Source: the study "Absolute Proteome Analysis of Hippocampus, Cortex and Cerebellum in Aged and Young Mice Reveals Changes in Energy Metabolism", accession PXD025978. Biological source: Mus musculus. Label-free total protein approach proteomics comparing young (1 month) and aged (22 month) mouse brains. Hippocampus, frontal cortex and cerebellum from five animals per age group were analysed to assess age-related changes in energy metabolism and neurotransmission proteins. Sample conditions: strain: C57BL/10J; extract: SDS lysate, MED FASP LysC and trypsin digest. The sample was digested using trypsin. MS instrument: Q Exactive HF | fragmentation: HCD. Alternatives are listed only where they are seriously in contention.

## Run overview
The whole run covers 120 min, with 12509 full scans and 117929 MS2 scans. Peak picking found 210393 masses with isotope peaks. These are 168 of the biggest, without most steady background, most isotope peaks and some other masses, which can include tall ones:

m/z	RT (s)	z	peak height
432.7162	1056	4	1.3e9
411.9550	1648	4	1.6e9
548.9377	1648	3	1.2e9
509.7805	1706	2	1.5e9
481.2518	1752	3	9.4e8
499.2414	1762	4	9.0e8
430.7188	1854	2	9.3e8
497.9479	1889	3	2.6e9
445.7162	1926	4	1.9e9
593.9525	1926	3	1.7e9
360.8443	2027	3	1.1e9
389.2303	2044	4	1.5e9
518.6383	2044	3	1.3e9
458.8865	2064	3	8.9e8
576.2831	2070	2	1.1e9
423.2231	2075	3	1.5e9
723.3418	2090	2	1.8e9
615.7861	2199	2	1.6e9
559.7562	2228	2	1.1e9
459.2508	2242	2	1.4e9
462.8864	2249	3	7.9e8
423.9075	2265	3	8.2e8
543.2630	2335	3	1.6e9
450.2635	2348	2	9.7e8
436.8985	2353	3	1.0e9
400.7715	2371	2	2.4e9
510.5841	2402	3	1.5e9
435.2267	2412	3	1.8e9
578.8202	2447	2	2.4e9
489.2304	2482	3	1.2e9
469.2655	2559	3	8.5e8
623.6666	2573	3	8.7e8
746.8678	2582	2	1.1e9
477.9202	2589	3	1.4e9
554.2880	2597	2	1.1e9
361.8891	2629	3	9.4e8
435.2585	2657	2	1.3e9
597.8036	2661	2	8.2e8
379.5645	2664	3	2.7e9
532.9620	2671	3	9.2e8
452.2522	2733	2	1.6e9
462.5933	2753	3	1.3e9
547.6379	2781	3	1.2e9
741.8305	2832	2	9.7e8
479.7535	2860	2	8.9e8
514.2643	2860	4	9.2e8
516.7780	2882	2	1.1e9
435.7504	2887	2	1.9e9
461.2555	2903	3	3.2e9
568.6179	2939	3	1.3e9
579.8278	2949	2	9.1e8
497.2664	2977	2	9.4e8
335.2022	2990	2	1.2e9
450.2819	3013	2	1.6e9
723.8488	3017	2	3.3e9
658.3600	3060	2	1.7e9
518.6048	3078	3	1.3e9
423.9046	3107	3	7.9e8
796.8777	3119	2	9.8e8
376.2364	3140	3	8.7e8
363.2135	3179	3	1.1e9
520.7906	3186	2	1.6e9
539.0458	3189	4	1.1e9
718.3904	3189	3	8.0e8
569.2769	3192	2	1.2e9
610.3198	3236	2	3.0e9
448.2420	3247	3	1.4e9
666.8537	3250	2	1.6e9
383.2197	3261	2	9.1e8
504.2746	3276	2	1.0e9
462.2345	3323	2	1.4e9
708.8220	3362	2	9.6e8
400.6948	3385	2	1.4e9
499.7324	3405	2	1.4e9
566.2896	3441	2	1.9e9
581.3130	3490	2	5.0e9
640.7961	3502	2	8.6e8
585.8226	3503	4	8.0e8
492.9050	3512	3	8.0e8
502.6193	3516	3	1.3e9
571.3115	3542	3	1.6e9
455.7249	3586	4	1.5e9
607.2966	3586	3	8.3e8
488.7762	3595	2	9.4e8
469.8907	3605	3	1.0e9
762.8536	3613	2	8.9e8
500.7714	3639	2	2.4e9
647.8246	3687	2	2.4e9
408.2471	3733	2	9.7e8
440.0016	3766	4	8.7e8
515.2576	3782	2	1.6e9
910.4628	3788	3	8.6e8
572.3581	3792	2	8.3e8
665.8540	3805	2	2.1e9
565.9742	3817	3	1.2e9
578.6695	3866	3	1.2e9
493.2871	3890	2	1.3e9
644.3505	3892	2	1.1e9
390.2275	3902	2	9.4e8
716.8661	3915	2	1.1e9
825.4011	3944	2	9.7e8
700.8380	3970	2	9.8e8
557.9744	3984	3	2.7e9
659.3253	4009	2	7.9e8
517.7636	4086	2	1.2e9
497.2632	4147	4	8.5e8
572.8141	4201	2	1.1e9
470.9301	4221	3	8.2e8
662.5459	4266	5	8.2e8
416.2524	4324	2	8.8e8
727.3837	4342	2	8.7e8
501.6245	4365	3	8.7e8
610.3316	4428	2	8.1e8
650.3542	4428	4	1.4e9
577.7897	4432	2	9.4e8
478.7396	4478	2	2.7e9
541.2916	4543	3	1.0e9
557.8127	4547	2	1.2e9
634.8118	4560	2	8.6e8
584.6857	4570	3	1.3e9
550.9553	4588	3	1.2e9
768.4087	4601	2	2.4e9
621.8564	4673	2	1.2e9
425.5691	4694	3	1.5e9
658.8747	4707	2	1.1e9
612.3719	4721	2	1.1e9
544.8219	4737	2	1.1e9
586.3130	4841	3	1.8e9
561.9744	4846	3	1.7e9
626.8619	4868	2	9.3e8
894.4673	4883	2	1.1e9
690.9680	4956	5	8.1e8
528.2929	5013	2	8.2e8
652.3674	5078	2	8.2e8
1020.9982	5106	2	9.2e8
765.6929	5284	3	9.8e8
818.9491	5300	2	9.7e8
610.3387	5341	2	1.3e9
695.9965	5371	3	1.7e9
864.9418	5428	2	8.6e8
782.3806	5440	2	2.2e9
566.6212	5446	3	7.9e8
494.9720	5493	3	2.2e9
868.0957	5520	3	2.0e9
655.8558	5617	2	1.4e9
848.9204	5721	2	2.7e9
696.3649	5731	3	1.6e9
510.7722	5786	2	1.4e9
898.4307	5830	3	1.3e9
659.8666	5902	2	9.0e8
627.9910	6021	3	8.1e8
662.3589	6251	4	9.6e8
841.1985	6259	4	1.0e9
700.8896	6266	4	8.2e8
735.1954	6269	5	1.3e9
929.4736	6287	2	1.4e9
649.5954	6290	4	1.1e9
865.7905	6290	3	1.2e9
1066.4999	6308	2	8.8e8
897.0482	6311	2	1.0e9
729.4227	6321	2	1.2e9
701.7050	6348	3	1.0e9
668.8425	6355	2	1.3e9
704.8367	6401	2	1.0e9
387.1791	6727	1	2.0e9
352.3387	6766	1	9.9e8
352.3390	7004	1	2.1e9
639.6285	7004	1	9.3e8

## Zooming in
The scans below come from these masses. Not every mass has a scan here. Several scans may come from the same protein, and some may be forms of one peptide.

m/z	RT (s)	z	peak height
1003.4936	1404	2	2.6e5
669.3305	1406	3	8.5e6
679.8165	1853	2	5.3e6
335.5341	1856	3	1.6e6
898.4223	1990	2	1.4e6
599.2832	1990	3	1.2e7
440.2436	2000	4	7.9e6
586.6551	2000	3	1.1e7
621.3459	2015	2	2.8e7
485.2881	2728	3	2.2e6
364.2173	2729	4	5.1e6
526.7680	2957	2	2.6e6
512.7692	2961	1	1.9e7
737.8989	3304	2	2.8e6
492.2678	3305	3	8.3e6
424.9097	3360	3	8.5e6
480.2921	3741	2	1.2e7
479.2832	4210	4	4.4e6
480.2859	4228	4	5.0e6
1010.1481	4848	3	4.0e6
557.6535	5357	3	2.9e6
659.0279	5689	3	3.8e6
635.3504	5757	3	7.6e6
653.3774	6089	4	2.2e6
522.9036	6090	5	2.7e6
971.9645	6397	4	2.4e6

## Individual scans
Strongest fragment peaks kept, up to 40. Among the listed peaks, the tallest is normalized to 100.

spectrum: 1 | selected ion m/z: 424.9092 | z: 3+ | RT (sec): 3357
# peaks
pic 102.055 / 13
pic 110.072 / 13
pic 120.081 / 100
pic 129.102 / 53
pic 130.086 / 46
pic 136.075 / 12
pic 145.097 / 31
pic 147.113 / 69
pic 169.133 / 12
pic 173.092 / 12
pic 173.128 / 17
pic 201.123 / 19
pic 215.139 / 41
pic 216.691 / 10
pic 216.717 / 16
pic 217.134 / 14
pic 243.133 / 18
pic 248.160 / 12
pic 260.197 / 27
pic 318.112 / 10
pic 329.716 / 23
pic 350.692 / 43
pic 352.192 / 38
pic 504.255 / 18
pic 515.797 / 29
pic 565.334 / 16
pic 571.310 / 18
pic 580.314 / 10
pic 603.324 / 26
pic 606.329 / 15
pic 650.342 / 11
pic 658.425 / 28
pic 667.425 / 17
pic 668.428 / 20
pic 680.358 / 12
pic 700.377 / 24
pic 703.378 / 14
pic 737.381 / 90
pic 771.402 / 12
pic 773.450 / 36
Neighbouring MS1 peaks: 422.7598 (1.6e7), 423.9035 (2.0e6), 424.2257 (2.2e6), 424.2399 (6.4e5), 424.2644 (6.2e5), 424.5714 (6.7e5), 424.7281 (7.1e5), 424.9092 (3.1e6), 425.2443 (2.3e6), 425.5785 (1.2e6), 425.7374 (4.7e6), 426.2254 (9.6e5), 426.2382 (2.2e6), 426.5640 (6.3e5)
Putative peptide: IEGSIDIREIK
Confidence: almost certain
Other candidates: none in contention
Source protein: 1-phosphatidylinositol 4,5-bisphosphate phosphodiesterase gamma-1 (Plcg1, Q62077)
Assignments:
  147.11 y1
  260.20 y2
  658.43 y5
  329.72 y5++
  773.45 y6
  515.80 y9++
  580.31 y10++
  243.13 b2
  129.10 y1-H2O
  130.09 y1-NH3
  571.31 y10-H2O++
  215.14 a2
  102.06 Imm-E

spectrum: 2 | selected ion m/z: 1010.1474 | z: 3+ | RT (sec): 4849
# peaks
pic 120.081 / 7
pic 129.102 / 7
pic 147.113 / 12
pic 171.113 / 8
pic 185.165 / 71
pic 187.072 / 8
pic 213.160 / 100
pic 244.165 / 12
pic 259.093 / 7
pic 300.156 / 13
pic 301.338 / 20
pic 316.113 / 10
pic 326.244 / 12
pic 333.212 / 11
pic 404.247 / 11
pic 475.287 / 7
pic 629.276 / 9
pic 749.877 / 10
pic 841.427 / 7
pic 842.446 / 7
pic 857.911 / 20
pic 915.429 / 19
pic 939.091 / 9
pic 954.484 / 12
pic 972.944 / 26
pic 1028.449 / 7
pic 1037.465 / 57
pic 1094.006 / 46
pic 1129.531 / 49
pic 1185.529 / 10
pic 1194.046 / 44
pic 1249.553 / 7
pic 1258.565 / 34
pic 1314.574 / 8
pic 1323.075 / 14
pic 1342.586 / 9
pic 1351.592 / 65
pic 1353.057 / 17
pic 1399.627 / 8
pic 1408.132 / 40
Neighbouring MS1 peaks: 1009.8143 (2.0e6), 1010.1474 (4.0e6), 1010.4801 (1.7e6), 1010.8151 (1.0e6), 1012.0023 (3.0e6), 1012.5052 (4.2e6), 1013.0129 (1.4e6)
Putative peptide: VLLGEEEALEDDSESRSDVSSSAFAASVK picked at isotope +1
Confidence: almost certain
Other candidates: none in contention
Source protein: Huntingtin (Htt, P42859)
Assignments:
  147.11 y1
  333.21 y3
  404.25 y4
  475.29 y5
  954.48 y10
  749.88 y15++
  857.91 y17++
  915.43 y18++
  972.94 y19++
  1094.01 y21++
  1129.53 y22++
  1194.05 y23++
  1258.57 y24++
  1323.08 y25++
  1351.59 y26++
  1408.13 y27++
  939.09 y27+++
  213.16 b2
  326.24 b3
  841.43 b8
  1037.47 b19++
  129.10 y1-H2O
  1028.45 y20-H2O++
  1185.53 y23-NH3++
  1249.55 y24-H2O++
  1314.57 y25-NH3++
  1342.59 y26-H2O++
  1399.63 y27-NH3++
  185.17 a2
  171.11 int. LG
  187.07 int. GE
  259.09 int. EE
  300.16 int. LGE
  316.11 int. GEE
  120.08 Imm-F

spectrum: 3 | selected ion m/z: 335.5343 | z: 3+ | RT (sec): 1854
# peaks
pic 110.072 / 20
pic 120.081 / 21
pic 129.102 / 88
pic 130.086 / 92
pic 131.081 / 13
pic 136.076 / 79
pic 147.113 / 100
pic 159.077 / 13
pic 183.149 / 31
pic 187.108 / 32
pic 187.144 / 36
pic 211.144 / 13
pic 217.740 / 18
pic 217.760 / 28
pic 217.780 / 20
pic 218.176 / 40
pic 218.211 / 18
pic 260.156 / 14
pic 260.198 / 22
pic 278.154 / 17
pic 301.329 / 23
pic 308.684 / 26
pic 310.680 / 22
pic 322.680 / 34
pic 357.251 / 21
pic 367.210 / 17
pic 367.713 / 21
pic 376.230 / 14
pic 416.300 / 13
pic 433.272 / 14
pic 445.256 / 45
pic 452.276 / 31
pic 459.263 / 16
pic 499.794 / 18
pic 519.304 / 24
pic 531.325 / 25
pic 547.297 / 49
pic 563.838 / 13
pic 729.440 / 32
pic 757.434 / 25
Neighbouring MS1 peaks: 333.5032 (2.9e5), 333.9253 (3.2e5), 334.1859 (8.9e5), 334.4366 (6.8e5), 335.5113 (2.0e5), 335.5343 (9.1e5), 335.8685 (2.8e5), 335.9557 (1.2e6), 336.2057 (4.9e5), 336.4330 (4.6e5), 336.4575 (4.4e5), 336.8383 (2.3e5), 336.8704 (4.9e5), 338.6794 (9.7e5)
Putative peptide: TGYRAVPLK
Confidence: almost certain
Other candidates: none in contention
Source protein: 1-phosphatidylinositol 4,5-bisphosphate phosphodiesterase gamma-1 (Plcg1, Q62077)
Assignments:
  147.11 y1
  260.20 y2
  357.25 y3
  452.28 y8++
  159.08 b2
  129.10 y1-H2O
  130.09 y1-NH3
  131.08 a2
  136.08 Imm-Y

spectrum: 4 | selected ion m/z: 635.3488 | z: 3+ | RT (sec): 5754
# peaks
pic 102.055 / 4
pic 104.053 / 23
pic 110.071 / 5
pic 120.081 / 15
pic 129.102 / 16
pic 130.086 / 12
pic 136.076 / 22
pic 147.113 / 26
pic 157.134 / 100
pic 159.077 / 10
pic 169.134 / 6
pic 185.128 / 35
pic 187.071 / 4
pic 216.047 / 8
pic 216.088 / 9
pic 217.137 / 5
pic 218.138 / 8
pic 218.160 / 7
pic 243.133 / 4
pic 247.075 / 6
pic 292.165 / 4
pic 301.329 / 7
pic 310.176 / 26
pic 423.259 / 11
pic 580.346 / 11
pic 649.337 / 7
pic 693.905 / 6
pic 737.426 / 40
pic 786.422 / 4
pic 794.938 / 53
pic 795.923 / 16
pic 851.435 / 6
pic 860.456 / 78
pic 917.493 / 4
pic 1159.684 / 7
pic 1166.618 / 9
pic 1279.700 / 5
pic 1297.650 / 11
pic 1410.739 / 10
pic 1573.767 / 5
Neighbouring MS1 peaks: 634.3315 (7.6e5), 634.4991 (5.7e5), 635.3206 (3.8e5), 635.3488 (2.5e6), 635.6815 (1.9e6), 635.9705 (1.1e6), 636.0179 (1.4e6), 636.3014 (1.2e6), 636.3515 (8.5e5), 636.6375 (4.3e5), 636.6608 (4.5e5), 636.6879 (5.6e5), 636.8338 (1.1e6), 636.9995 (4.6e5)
Putative peptide: ALMDSNLPRLQLELYK
Confidence: almost certain
Other candidates: none in contention
Source protein: Huntingtin (Htt, P42859)
Assignments:
  147.11 y1
  310.18 y2
  423.26 y3
  1159.68 y9
  580.35 y9++
  693.91 y11++
  737.43 y12++
  794.94 y13++
  860.46 y14++
  185.13 b2
  129.10 y1-H2O
  130.09 y1-NH3
  292.17 y2-H2O
  786.42 y13-NH3++
  157.13 a2
  243.13 int. LE
  247.08 int. MD
  102.06 Imm-E
  104.05 Imm-M
  136.08 Imm-Y

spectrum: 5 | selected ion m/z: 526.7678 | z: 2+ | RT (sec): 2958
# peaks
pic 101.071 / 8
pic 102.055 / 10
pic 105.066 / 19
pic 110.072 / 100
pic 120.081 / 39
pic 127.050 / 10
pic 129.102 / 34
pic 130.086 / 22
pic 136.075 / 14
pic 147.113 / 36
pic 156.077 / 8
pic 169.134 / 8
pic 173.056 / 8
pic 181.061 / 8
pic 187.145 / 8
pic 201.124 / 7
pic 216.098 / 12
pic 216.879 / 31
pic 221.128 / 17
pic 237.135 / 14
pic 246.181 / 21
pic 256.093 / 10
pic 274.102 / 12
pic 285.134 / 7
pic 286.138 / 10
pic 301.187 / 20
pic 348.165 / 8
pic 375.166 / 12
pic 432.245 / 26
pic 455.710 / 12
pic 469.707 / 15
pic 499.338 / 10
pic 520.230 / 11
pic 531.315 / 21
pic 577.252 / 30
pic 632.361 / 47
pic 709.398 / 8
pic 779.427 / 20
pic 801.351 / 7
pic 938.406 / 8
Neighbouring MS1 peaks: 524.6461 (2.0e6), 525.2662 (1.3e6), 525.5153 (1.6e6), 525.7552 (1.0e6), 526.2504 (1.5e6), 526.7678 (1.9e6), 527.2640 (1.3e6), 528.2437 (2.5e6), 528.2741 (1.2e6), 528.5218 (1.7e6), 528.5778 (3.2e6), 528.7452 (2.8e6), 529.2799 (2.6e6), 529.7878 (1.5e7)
Putative peptide: GDTFTVGEVK
Confidence: almost certain
Other candidates: none in contention
Source protein: DNA topoisomerase 3-beta-1 (Top3b, Q9Z321)
Assignments:
  147.11 y1
  246.18 y2
  432.25 y4
  531.32 y5
  632.36 y6
  779.43 y7
  173.06 b2
  274.10 b3
  129.10 y1-H2O
  130.09 y1-NH3
  256.09 b3-H2O
  286.14 int. VGE
  102.06 Imm-E
  120.08 Imm-F

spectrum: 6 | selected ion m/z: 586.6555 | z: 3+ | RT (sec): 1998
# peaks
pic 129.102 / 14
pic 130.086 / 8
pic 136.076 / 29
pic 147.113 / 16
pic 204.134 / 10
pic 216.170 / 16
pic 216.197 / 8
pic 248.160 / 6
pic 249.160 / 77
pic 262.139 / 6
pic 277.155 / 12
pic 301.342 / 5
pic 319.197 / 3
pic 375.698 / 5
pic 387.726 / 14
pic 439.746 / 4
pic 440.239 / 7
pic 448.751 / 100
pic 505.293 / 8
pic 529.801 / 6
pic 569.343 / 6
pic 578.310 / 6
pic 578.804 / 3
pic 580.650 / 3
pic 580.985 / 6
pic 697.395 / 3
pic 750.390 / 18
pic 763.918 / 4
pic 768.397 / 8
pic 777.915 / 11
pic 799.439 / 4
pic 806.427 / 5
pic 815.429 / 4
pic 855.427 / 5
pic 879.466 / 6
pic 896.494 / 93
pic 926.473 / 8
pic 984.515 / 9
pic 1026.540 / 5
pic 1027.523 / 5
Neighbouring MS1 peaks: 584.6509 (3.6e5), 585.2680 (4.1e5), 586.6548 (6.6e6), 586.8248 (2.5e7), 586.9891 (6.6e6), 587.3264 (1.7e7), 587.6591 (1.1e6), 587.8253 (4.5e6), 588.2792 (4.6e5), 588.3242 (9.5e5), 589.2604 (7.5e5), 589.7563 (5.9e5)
Putative peptide: IREVAQTADARLTEGK
Confidence: highly likely
Other candidates: none in contention
Source protein: 1-phosphatidylinositol 4,5-bisphosphate phosphodiesterase gamma-1 (Plcg1, Q62077)
Assignments:
  147.11 y1
  204.13 y2
  387.73 y7++
  569.34 b5
  697.40 b6
  984.52 b9
  777.92 b14++
  806.43 b15++
  129.10 y1-H2O
  130.09 y1-NH3
  580.65 precursor-H2O+++
  580.99 precursor-NH3+++

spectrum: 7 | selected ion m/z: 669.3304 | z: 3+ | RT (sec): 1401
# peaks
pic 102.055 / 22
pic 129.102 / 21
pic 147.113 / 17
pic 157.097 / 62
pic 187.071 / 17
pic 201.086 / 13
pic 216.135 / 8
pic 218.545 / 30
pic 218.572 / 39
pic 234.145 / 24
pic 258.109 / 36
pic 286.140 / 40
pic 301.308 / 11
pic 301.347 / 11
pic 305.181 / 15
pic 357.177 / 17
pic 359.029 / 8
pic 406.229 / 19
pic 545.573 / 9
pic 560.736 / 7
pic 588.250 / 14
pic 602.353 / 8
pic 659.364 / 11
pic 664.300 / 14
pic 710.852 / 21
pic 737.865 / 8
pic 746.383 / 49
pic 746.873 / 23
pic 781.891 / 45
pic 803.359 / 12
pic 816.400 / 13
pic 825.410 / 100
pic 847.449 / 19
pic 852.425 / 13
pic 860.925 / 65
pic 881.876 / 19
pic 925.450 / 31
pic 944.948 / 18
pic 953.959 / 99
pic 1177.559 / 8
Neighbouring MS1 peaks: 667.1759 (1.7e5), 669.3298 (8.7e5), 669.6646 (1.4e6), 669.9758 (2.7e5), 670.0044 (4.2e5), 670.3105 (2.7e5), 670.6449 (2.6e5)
Putative peptide: VGEASAASRQSDTSGPVTASK
Confidence: almost certain
Other candidates: none in contention
Source protein: Huntingtin (Htt, P42859)
Assignments:
  147.11 y1
  234.15 y2
  305.18 y3
  406.23 y4
  602.35 y6
  659.36 y7
  847.45 y9
  1177.56 y12
  710.85 y14++
  781.89 y16++
  825.41 y17++
  860.93 y18++
  925.45 y19++
  953.96 y20++
  157.10 b2
  286.14 b3
  357.18 b4
  216.14 y2-H2O
  737.87 y15-NH3++
  816.40 y17-H2O++
  944.95 y20-H2O++
  129.10 a2
  187.07 int. GE
  201.09 int. EA
  258.11 int. GEA
  102.06 Imm-E

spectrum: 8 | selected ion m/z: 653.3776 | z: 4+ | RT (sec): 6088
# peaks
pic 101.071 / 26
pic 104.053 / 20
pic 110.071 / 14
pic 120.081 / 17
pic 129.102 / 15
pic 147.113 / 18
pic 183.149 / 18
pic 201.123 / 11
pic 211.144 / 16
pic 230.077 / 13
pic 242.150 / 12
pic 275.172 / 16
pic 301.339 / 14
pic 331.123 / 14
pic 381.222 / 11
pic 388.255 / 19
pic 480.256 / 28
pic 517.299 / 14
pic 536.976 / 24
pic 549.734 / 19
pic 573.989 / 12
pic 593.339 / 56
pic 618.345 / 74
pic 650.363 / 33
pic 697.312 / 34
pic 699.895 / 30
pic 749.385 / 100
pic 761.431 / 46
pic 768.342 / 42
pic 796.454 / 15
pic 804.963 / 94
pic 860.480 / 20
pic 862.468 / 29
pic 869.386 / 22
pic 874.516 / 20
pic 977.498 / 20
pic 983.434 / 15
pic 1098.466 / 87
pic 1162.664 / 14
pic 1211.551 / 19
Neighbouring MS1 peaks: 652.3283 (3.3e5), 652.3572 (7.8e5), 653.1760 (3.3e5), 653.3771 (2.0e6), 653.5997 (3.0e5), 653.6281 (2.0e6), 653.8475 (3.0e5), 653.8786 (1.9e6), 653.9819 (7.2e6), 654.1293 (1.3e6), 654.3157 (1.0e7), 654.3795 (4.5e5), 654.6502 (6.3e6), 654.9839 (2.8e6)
Putative peptide: AVTHAIPALQPIVHDLFVLRGTNK
Confidence: highly likely
Other candidates: none in contention
Source protein: Huntingtin (Htt, P42859)
Assignments:
  147.11 y1
  1162.66 y10
  650.36 y11++
  699.90 y12++
  804.96 y14++
  536.98 y14+++
  480.26 b5
  593.34 b6
  761.43 b8
  381.22 b8++
  874.52 b9
  129.10 y1-H2O
  796.45 y14-NH3++
  860.48 y15-NH3++
  101.07 Imm-Q
  110.07 Imm-H
  120.08 Imm-F
Probably mixed in: DFRFMATNDLMTELQK (3+), giving y2 275.17, y3 388.26, y4 517.30, y5 618.35, b5 697.31, y6 749.39, y7 862.47, y8 977.50, b8 983.43, b9 1098.47, b10 1211.55

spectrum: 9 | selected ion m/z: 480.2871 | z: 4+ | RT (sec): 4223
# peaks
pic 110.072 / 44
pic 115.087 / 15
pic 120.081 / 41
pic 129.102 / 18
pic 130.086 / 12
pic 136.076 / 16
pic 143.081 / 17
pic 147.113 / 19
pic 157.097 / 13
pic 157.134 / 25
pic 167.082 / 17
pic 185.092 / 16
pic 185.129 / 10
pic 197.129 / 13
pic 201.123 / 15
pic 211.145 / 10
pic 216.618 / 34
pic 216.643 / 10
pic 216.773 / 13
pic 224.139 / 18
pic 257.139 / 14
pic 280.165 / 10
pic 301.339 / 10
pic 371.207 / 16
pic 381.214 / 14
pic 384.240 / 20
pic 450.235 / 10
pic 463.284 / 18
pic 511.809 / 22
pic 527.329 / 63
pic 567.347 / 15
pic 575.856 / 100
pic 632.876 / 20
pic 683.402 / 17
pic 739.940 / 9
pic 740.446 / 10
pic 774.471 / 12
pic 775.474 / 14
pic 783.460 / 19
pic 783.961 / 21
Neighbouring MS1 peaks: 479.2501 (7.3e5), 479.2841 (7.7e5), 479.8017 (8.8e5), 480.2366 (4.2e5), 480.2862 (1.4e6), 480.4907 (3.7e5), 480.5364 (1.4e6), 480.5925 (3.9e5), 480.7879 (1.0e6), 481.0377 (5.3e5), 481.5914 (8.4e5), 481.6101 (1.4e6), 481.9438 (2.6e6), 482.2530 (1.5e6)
Putative peptide: AALPSLTNPPSLSPIRRK
Confidence: highly likely
Other candidates: none in contention
Source protein: Huntingtin (Htt, P42859)
Assignments:
  147.11 y1
  527.33 y9++
  575.86 y10++
  384.24 y10+++
  632.88 y11++
  683.40 y12++
  739.94 y13++
  783.46 y14++
  143.08 b2
  129.10 y1-H2O
  130.09 y1-NH3
  567.35 y10-NH3++
  115.09 a2
  157.10 int. PS-CO
  157.13 int. AL-CO
  167.08 int. PS-H2O
  185.09 int. PS
  185.13 int. AL
  201.12 int. SL
  211.15 int. LP
  740.45 y13++ isotope
  783.96 y14++ isotope

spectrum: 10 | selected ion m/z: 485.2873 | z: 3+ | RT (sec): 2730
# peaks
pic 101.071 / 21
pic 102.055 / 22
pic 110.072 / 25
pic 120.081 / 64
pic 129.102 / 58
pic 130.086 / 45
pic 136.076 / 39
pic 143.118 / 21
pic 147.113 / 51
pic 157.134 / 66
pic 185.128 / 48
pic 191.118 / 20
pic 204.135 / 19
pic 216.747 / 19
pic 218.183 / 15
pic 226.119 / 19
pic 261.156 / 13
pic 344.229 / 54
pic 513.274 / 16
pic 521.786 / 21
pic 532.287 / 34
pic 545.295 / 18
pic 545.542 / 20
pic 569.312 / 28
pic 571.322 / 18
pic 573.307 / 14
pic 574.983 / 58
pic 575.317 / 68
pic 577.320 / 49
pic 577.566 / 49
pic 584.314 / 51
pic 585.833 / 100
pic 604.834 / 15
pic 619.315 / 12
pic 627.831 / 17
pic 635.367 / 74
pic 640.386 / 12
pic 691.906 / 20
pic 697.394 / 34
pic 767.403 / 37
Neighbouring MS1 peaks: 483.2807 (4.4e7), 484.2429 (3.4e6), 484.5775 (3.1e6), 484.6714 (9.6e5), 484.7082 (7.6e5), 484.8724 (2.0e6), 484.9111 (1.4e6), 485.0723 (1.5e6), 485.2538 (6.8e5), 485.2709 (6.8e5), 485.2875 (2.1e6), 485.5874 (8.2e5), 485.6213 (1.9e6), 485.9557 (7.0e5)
Putative peptide: ALVPDRDVRVSVK
Confidence: almost certain
Other candidates: none in contention
Source protein: Huntingtin (Htt, P42859)
Assignments:
  147.11 y1
  344.23 y6++
  585.83 y10++
  635.37 y11++
  691.91 y12++
  185.13 b2
  767.40 b7
  129.10 y1-H2O
  130.09 y1-NH3
  577.32 y10-NH3++
  157.13 a2

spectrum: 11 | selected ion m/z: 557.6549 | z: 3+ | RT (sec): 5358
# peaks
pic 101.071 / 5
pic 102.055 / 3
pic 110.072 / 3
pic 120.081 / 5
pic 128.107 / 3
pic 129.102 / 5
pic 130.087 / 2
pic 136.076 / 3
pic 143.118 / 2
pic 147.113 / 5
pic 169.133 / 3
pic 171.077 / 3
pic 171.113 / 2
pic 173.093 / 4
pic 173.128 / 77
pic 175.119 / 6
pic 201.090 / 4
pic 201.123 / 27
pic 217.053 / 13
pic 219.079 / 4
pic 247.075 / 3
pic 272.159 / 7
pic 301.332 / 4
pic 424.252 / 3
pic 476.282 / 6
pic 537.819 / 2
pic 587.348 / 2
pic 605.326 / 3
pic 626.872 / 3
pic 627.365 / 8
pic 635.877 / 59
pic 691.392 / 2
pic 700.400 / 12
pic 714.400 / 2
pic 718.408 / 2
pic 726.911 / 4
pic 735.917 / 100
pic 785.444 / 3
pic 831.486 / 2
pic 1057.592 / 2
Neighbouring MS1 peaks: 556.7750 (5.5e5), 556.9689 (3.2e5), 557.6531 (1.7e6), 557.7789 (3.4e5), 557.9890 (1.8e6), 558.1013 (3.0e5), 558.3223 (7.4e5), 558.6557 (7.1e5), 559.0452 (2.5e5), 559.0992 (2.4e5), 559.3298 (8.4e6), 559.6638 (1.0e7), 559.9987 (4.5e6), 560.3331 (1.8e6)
Putative peptide: TVAEPVSRLLESTLR
Confidence: almost certain
Other candidates: none in contention
Source protein: Huntingtin (Htt, P42859)
Assignments:
  175.12 y1
  476.28 y4
  605.33 y5
  718.41 y6
  831.49 y7
  537.82 y9++
  587.35 y10++
  635.88 y11++
  700.40 y12++
  735.92 y13++
  785.44 y14++
  201.12 b2
  272.16 b3
  1057.59 y9-NH3
  626.87 y11-H2O++
  627.37 y11-NH3++
  691.39 y12-H2O++
  726.91 y13-H2O++
  173.13 a2
  143.12 int. VA-CO
  171.11 int. VA
  102.06 Imm-E

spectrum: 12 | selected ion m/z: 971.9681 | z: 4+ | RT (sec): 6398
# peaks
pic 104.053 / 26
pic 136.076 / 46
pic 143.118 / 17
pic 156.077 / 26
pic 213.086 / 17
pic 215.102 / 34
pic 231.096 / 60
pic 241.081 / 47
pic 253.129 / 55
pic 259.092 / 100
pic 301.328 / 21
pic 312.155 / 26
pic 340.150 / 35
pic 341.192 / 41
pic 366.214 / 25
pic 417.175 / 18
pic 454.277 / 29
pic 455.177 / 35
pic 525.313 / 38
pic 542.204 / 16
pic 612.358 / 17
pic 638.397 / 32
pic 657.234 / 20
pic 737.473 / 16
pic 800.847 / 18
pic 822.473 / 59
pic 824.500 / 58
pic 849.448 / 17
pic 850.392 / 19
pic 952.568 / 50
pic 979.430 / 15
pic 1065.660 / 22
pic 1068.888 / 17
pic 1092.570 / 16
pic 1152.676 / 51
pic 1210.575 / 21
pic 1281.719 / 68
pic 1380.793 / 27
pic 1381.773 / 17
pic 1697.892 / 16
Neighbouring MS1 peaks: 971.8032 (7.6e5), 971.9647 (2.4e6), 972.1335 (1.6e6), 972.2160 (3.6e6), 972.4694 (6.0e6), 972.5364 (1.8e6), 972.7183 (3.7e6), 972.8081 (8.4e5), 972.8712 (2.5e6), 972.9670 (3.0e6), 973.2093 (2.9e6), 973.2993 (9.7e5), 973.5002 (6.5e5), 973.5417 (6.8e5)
Putative peptide: EEVDSDIQNLSHVTSACEMVADMVESLQSVLALGHK
Confidence: highly likely
Other candidates: none in contention
Source protein: Huntingtin (Htt, P42859)
Assignments:
  341.19 y3
  454.28 y4
  525.31 y5
  638.40 y6
  737.47 y7
  824.50 y8
  952.57 y9
  1065.66 y10
  1152.68 y11
  1281.72 y12
  1380.79 y13
  1697.89 y16
  849.45 y16++
  259.09 b2
  979.43 b18++
  241.08 b2-H2O
  340.15 b3-H2O
  455.18 b4-H2O
  542.20 b5-H2O
  657.23 b6-H2O
  231.10 a2
  215.10 int. VD
  104.05 Imm-M

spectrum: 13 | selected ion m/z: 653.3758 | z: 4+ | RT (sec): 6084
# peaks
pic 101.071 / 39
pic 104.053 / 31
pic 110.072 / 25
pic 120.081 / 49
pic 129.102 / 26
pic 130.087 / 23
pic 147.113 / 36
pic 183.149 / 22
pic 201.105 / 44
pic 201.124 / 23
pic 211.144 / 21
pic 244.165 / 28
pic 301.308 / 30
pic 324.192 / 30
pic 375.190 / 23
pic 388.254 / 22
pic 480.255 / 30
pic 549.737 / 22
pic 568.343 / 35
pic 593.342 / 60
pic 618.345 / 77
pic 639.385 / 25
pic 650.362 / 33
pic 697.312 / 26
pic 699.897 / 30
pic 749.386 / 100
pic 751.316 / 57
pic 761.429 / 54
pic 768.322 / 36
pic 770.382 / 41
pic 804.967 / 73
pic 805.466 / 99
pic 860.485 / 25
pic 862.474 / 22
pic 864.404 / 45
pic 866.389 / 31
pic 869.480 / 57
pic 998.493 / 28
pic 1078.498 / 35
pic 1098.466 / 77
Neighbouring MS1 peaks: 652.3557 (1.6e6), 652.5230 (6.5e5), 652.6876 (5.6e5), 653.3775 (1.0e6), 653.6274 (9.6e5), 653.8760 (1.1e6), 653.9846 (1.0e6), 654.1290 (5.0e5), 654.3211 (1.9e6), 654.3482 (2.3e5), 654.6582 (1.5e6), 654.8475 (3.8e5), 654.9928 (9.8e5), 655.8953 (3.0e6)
Same precursor as scan 8 and at about the same time. Recurring here: scan 8's b5, b6, b8, y1, y11++, y12++ and y14++.
Putative peptide: AVTHAIPALQPIVHDLFVLRGTNK
Confidence: highly likely
Other candidates: none in contention
Source protein: Huntingtin (Htt, P42859)
Assignments:
  147.11 y1
  650.36 y11++
  699.90 y12++
  804.97 y14++
  480.26 b5
  593.34 b6
  761.43 b8
  129.10 y1-H2O
  130.09 y1-NH3
  860.49 y15-NH3++
  244.17 a3
  101.07 Imm-Q
  110.07 Imm-H
  120.08 Imm-F
  805.47 y14++ isotope
Probably mixed in: DFRFMATNDLMTELQK (3+), giving y3 388.25, y5 618.35, b5 697.31, y6 749.39, y7 862.47, b9 1098.47

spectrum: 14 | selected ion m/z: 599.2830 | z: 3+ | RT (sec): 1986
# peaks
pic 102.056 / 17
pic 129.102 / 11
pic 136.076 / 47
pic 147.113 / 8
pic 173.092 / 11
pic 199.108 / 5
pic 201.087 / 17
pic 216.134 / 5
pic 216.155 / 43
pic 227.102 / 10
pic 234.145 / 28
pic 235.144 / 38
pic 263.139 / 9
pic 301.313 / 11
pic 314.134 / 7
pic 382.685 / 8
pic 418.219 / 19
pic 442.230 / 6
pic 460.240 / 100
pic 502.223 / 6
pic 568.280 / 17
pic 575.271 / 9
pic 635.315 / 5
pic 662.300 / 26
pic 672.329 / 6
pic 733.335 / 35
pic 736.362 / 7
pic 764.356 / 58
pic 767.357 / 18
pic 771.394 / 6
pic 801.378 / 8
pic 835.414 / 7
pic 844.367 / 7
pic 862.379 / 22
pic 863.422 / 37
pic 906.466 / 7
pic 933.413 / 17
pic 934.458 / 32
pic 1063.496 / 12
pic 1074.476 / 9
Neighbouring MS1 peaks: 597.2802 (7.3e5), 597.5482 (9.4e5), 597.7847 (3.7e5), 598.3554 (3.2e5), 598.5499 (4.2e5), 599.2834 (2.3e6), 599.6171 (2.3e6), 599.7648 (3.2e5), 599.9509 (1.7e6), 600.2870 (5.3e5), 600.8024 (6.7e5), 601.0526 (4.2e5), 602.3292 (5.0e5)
Putative peptide: YVTRDEVAEASDPESK
Confidence: almost certain
Other candidates: none in contention
Source protein: Huntingtin (Htt, P42859)
Assignments:
  147.11 y1
  234.15 y2
  460.24 y4
  575.27 y5
  662.30 y6
  733.34 y7
  862.38 y8
  933.41 y9
  767.36 y14++
  263.14 b2
  635.32 b5
  764.36 b6
  382.69 b6++
  863.42 b7
  934.46 b8
  1063.50 b9
  129.10 y1-H2O
  216.13 y2-H2O
  173.09 y3-H2O++
  442.23 y4-H2O
  844.37 y8-H2O
  235.14 a2
  736.36 a6
  906.47 a8
  199.11 int. PE-CO
  201.09 int. AE
  227.10 int. PE
  314.13 int. PES
  502.22 int. TRDE
  102.06 Imm-E
  136.08 Imm-Y

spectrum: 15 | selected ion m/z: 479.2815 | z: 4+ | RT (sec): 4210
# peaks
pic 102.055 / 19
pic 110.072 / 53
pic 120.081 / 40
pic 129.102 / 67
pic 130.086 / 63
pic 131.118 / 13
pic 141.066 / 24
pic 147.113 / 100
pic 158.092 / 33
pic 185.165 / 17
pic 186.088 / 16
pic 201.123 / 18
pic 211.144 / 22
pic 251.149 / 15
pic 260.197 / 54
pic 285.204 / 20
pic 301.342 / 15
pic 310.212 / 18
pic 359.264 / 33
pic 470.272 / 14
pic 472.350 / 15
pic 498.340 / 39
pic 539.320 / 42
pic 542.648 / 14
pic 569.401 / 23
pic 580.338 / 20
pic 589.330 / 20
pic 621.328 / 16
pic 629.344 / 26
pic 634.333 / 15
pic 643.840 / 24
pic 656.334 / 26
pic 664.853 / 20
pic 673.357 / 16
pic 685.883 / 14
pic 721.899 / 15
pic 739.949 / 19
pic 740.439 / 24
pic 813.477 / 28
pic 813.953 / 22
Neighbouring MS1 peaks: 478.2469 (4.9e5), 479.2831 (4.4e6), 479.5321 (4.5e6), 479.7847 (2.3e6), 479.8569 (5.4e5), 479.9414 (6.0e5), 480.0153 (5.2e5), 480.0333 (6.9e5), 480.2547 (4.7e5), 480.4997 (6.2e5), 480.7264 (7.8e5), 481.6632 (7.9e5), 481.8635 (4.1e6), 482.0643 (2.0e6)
Putative peptide: NAIHNHIRLFEPLVIK
Confidence: almost certain
Other candidates: none in contention
Source protein: Huntingtin (Htt, P42859)
Assignments:
  147.11 y1
  260.20 y2
  359.26 y3
  472.35 y4
  569.40 y5
  285.20 y5++
  739.95 y12++
  539.32 y13+++
  186.09 b2
  673.36 b11++
  129.10 y1-H2O
  130.09 y1-NH3
  664.85 b11-NH3++
  158.09 a2
  211.14 int. PL
  251.15 int. IH
  310.21 int. PLV
  102.06 Imm-E
  110.07 Imm-H
  120.08 Imm-F

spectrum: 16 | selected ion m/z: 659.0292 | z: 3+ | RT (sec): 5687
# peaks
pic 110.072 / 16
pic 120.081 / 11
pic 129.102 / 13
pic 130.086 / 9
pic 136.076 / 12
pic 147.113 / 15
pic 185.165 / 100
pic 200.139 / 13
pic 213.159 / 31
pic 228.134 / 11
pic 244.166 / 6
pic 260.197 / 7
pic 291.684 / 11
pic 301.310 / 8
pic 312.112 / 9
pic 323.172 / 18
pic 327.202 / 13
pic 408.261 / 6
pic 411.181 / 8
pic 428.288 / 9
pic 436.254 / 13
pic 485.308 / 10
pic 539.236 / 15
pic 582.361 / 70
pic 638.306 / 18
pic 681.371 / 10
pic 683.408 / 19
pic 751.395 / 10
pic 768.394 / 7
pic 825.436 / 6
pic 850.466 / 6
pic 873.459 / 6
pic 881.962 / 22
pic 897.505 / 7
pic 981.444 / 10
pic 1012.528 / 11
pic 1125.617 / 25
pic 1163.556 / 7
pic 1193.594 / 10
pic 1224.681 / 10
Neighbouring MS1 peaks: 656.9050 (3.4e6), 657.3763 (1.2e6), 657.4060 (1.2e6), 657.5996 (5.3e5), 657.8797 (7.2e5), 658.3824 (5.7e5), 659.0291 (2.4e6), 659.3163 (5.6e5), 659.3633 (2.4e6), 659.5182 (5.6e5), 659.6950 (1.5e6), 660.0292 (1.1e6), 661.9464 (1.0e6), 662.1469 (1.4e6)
Putative peptide: VINICAHVLDDVTPGPAIK
Confidence: almost certain
Other candidates: none in contention
Source protein: Huntingtin (Htt, P42859)
Assignments:
  147.11 y1
  260.20 y2
  428.29 y4
  485.31 y5
  582.36 y6
  291.68 y6++
  683.41 y7
  897.51 y9
  1012.53 y10
  1125.62 y11
  1224.68 y12
  681.37 y13++
  768.39 y15++
  881.96 y17++
  213.16 b2
  327.20 b3
  751.40 b7
  850.47 b8
  1193.59 b11
  129.10 y1-H2O
  130.09 y1-NH3
  185.17 a2
  200.14 int. IN-CO
  228.13 int. IN
  312.11 int. CAH
  323.17 int. PGPA
  411.18 int. CAHV
  436.25 int. PGPAI
  110.07 Imm-H

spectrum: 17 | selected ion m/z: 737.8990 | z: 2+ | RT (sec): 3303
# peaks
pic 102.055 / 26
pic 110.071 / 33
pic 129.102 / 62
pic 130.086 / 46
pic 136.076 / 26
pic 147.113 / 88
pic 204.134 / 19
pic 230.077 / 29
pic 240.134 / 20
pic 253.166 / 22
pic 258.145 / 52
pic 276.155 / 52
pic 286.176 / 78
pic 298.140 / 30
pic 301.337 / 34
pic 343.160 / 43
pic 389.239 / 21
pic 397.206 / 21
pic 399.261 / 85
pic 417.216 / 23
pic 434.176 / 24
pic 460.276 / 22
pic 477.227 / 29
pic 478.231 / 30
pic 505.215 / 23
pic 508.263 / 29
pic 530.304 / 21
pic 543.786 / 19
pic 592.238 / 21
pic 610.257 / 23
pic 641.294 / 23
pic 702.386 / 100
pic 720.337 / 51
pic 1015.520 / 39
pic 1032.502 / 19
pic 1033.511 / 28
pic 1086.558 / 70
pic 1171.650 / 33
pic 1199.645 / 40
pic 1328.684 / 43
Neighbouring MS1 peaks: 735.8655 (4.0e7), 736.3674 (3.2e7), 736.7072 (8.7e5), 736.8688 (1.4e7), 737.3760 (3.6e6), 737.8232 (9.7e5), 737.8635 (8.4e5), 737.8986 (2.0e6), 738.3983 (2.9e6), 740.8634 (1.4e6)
Putative peptide: LRYPINEEALEK
Confidence: highly likely
Other candidates: none in contention
Source protein: 1-phosphatidylinositol 4,5-bisphosphate phosphodiesterase gamma-1 (Plcg1, Q62077)
Assignments:
  147.11 y1
  276.16 y2
  389.24 y3
  460.28 y4
  530.30 b4
  1015.52 b8
  508.26 b8++
  1086.56 b9
  543.79 b9++
  1199.65 b10
  1328.68 b11
  129.10 y1-H2O
  130.09 y1-NH3
  258.15 y2-H2O
  253.17 b2-NH3
  1171.65 a10
  102.06 Imm-E
  136.08 Imm-Y

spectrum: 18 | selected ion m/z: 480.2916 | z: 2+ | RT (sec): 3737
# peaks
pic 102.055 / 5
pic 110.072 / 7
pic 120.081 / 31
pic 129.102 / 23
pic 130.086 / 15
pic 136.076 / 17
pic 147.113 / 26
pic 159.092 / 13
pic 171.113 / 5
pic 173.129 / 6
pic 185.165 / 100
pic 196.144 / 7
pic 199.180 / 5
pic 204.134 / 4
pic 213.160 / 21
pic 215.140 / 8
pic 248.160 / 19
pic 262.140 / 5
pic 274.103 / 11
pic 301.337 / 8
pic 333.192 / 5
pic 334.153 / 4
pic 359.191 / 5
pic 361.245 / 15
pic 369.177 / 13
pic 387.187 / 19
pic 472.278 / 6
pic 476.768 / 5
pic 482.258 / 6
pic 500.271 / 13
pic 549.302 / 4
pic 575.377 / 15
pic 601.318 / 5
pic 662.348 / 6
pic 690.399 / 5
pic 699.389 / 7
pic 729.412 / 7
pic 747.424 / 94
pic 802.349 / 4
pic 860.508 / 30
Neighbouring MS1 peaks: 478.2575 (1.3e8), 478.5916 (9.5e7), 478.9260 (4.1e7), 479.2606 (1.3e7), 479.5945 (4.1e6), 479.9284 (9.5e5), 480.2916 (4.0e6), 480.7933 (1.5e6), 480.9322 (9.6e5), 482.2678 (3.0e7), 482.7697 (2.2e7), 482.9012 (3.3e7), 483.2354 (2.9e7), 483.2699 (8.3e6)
Putative peptide: VLGDTLLTK
Confidence: almost certain
Other candidates: none in contention
Source protein: 1-phosphatidylinositol 4,5-bisphosphate phosphodiesterase gamma-1 (Plcg1, Q62077)
Assignments:
  147.11 y1
  248.16 y2
  361.25 y3
  575.38 y5
  690.40 y6
  747.42 y7
  860.51 y8
  213.16 b2
  129.10 y1-H2O
  130.09 y1-NH3
  729.41 y7-H2O
  185.17 a2
  171.11 int. LG
  215.14 int. TL
  274.10 int. GDT
  387.19 int. LGDT

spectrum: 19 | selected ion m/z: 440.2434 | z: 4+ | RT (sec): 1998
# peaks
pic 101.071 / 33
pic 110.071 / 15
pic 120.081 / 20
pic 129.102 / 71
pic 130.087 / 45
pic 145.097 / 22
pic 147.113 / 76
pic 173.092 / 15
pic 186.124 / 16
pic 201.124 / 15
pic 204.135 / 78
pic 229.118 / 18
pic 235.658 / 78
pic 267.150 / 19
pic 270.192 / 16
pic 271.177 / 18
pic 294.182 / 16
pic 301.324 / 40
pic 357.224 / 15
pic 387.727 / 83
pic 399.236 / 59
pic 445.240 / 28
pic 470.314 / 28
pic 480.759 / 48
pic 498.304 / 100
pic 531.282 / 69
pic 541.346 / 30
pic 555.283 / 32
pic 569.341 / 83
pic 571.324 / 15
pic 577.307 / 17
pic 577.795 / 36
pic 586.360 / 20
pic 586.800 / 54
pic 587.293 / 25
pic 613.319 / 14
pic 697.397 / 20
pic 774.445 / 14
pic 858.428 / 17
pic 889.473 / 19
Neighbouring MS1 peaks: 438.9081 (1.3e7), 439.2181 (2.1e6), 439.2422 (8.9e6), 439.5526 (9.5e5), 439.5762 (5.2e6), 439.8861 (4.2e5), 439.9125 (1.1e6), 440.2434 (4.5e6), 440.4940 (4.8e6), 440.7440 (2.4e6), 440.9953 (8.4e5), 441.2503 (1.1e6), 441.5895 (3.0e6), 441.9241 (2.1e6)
The same neutral mass as scan 6, at another charge and at about the same time. Recurring here: that scan's b5, b6, y1, y2 and y7++.
Putative peptide: IREVAQTADARLTEGK
Confidence: almost certain
Other candidates: none in contention
Source protein: 1-phosphatidylinositol 4,5-bisphosphate phosphodiesterase gamma-1 (Plcg1, Q62077)
Assignments:
  147.11 y1
  204.14 y2
  774.45 y7
  387.73 y7++
  889.47 y8
  445.24 y8++
  480.76 y9++
  531.28 y10++
  270.19 b2
  399.24 b3
  498.30 b4
  569.34 b5
  697.40 b6
  129.10 y1-H2O
  130.09 y1-NH3
  186.12 y2-H2O
  586.80 y11-NH3++
  541.35 a5
  145.10 int. TA-CO
  173.09 int. TA
  201.12 int. EV-CO
  229.12 int. EV
  101.07 Imm-Q

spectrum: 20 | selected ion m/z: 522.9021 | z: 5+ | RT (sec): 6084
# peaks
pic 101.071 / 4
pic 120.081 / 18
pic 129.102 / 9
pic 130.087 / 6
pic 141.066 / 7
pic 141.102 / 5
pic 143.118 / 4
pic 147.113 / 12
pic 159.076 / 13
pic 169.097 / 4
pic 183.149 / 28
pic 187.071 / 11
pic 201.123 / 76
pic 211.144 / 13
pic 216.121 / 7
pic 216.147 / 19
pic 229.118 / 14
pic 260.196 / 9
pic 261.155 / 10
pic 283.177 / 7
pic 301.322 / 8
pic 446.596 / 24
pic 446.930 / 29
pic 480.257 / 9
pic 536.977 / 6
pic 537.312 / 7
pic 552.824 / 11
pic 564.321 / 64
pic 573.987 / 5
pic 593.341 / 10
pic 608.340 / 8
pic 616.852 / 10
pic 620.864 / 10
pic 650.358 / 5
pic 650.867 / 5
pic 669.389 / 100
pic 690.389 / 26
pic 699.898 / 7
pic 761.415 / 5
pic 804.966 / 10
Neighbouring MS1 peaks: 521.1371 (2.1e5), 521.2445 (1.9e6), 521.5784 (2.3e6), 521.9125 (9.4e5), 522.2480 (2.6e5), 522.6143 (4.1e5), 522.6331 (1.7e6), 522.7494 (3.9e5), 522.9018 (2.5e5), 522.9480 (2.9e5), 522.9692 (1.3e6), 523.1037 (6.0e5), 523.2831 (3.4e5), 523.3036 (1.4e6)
Same neutral mass as scan 13, at another charge and at about the same time. Shared peaks include that scan's b5, b6, y1, y11++, y12++ and y14++.
Putative peptide: AVTHAIPALQPIVHDLFVLRGTNK
Confidence: highly likely
Other candidates: none in contention
Source protein: Huntingtin (Htt, P42859)
Assignments:
  147.11 y1
  261.16 y2
  650.36 y11++
  699.90 y12++
  804.97 y14++
  536.98 y14+++
  480.26 b5
  593.34 b6
  690.39 b7
  129.10 y1-H2O
  130.09 y1-NH3
  143.12 a2
  101.07 Imm-Q
  120.08 Imm-F
  537.31 y14+++ isotope

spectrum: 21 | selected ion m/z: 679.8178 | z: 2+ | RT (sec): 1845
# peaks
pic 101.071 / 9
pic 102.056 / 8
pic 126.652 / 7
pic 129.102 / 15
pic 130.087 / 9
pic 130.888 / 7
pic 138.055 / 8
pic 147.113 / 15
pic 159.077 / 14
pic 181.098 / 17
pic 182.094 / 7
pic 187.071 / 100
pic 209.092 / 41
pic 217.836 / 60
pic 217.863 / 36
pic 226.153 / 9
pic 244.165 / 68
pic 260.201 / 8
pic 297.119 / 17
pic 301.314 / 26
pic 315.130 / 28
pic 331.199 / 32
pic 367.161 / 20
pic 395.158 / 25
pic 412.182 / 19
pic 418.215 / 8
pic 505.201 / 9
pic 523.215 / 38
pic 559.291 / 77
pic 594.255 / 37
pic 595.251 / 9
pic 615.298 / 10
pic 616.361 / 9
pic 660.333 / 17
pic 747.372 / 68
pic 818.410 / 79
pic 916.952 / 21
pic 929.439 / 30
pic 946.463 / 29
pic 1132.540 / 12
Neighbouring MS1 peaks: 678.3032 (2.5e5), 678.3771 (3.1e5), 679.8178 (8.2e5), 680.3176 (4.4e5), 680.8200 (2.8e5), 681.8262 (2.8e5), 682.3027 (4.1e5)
Putative peptide: EPGEQASTPMSPK
Confidence: almost certain
Other candidates: none in contention
Source protein: Huntingtin (Htt, P42859)
Assignments:
  147.11 y1
  244.17 y2
  331.20 y3
  559.29 y5
  660.33 y6
  747.37 y7
  818.41 y8
  946.46 y9
  1132.54 y11
  615.30 y12++
  129.10 y1-H2O
  130.09 y1-NH3
  226.15 y2-H2O
  929.44 y9-NH3
  209.09 b2-H2O
  395.16 b4-H2O
  523.22 b5-H2O
  594.26 b6-H2O
  102.06 a1
  159.08 int. AS
  187.07 int. GE
  297.12 int. GEQ-H2O
  315.13 int. GEQ
  412.18 int. PGEQ
  101.07 Imm-Q

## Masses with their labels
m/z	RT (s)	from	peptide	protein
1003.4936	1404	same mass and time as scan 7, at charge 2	VGEASAASRQSDTSGPVTASK	Htt
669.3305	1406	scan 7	VGEASAASRQSDTSGPVTASK	Htt
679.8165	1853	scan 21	EPGEQASTPMSPK	Htt
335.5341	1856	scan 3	TGYRAVPLK	Plcg1
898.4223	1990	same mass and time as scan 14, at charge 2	YVTRDEVAEASDPESK	Htt
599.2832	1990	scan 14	YVTRDEVAEASDPESK	Htt
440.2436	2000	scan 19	IREVAQTADARLTEGK	Plcg1
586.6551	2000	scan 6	IREVAQTADARLTEGK	Plcg1
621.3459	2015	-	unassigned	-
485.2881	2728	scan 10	ALVPDRDVRVSVK	Htt
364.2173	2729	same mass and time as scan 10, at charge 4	ALVPDRDVRVSVK	Htt
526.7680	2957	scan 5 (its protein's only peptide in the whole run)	GDTFTVGEVK	Top3b (rests on one peptide)
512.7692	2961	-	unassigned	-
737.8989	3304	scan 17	LRYPINEEALEK	Plcg1
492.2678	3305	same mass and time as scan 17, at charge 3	LRYPINEEALEK	Plcg1
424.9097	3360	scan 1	IEGSIDIREIK	Plcg1
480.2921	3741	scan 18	VLGDTLLTK	Plcg1
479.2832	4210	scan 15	NAIHNHIRLFEPLVIK	Htt
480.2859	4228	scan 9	AALPSLTNPPSLSPIRRK	Htt
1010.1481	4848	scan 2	VLLGEEEALEDDSESRSDVSSSAFAASVK picked at isotope +1	Htt
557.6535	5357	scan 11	TVAEPVSRLLESTLR	Htt
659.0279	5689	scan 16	VINICAHVLDDVTPGPAIK	Htt
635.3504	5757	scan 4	ALMDSNLPRLQLELYK	Htt
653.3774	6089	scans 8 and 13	AVTHAIPALQPIVHDLFVLRGTNK	Htt
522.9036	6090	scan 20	AVTHAIPALQPIVHDLFVLRGTNK	Htt
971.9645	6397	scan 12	EEVDSDIQNLSHVTSACEMVADMVESLQSVLALGHK	Htt

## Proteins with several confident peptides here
- Scans 1, 3, 6, 17, 18 and 19: 5 peptides of 1-phosphatidylinositol 4,5-bisphosphate phosphodiesterase gamma-1 (Plcg1, Q62077). These scans cover residues 69-79, 432-440, 752-763, 926-941 and 1185-1193 of its 1302 residues.
- Scans 2, 4, 7, 8, 9, 10, 11, 12, 13, 14, 15, 16, 20 and 21: 12 peptides of Huntingtin (Htt, P42859). These scans cover residues 136-151, 422-450, 627-642, 680-692, 1128-1164, 1169-1181, 1183-1203, 1396-1411, 1514-1537, 2321-2356 and 2735-2749 of its 3119 residues.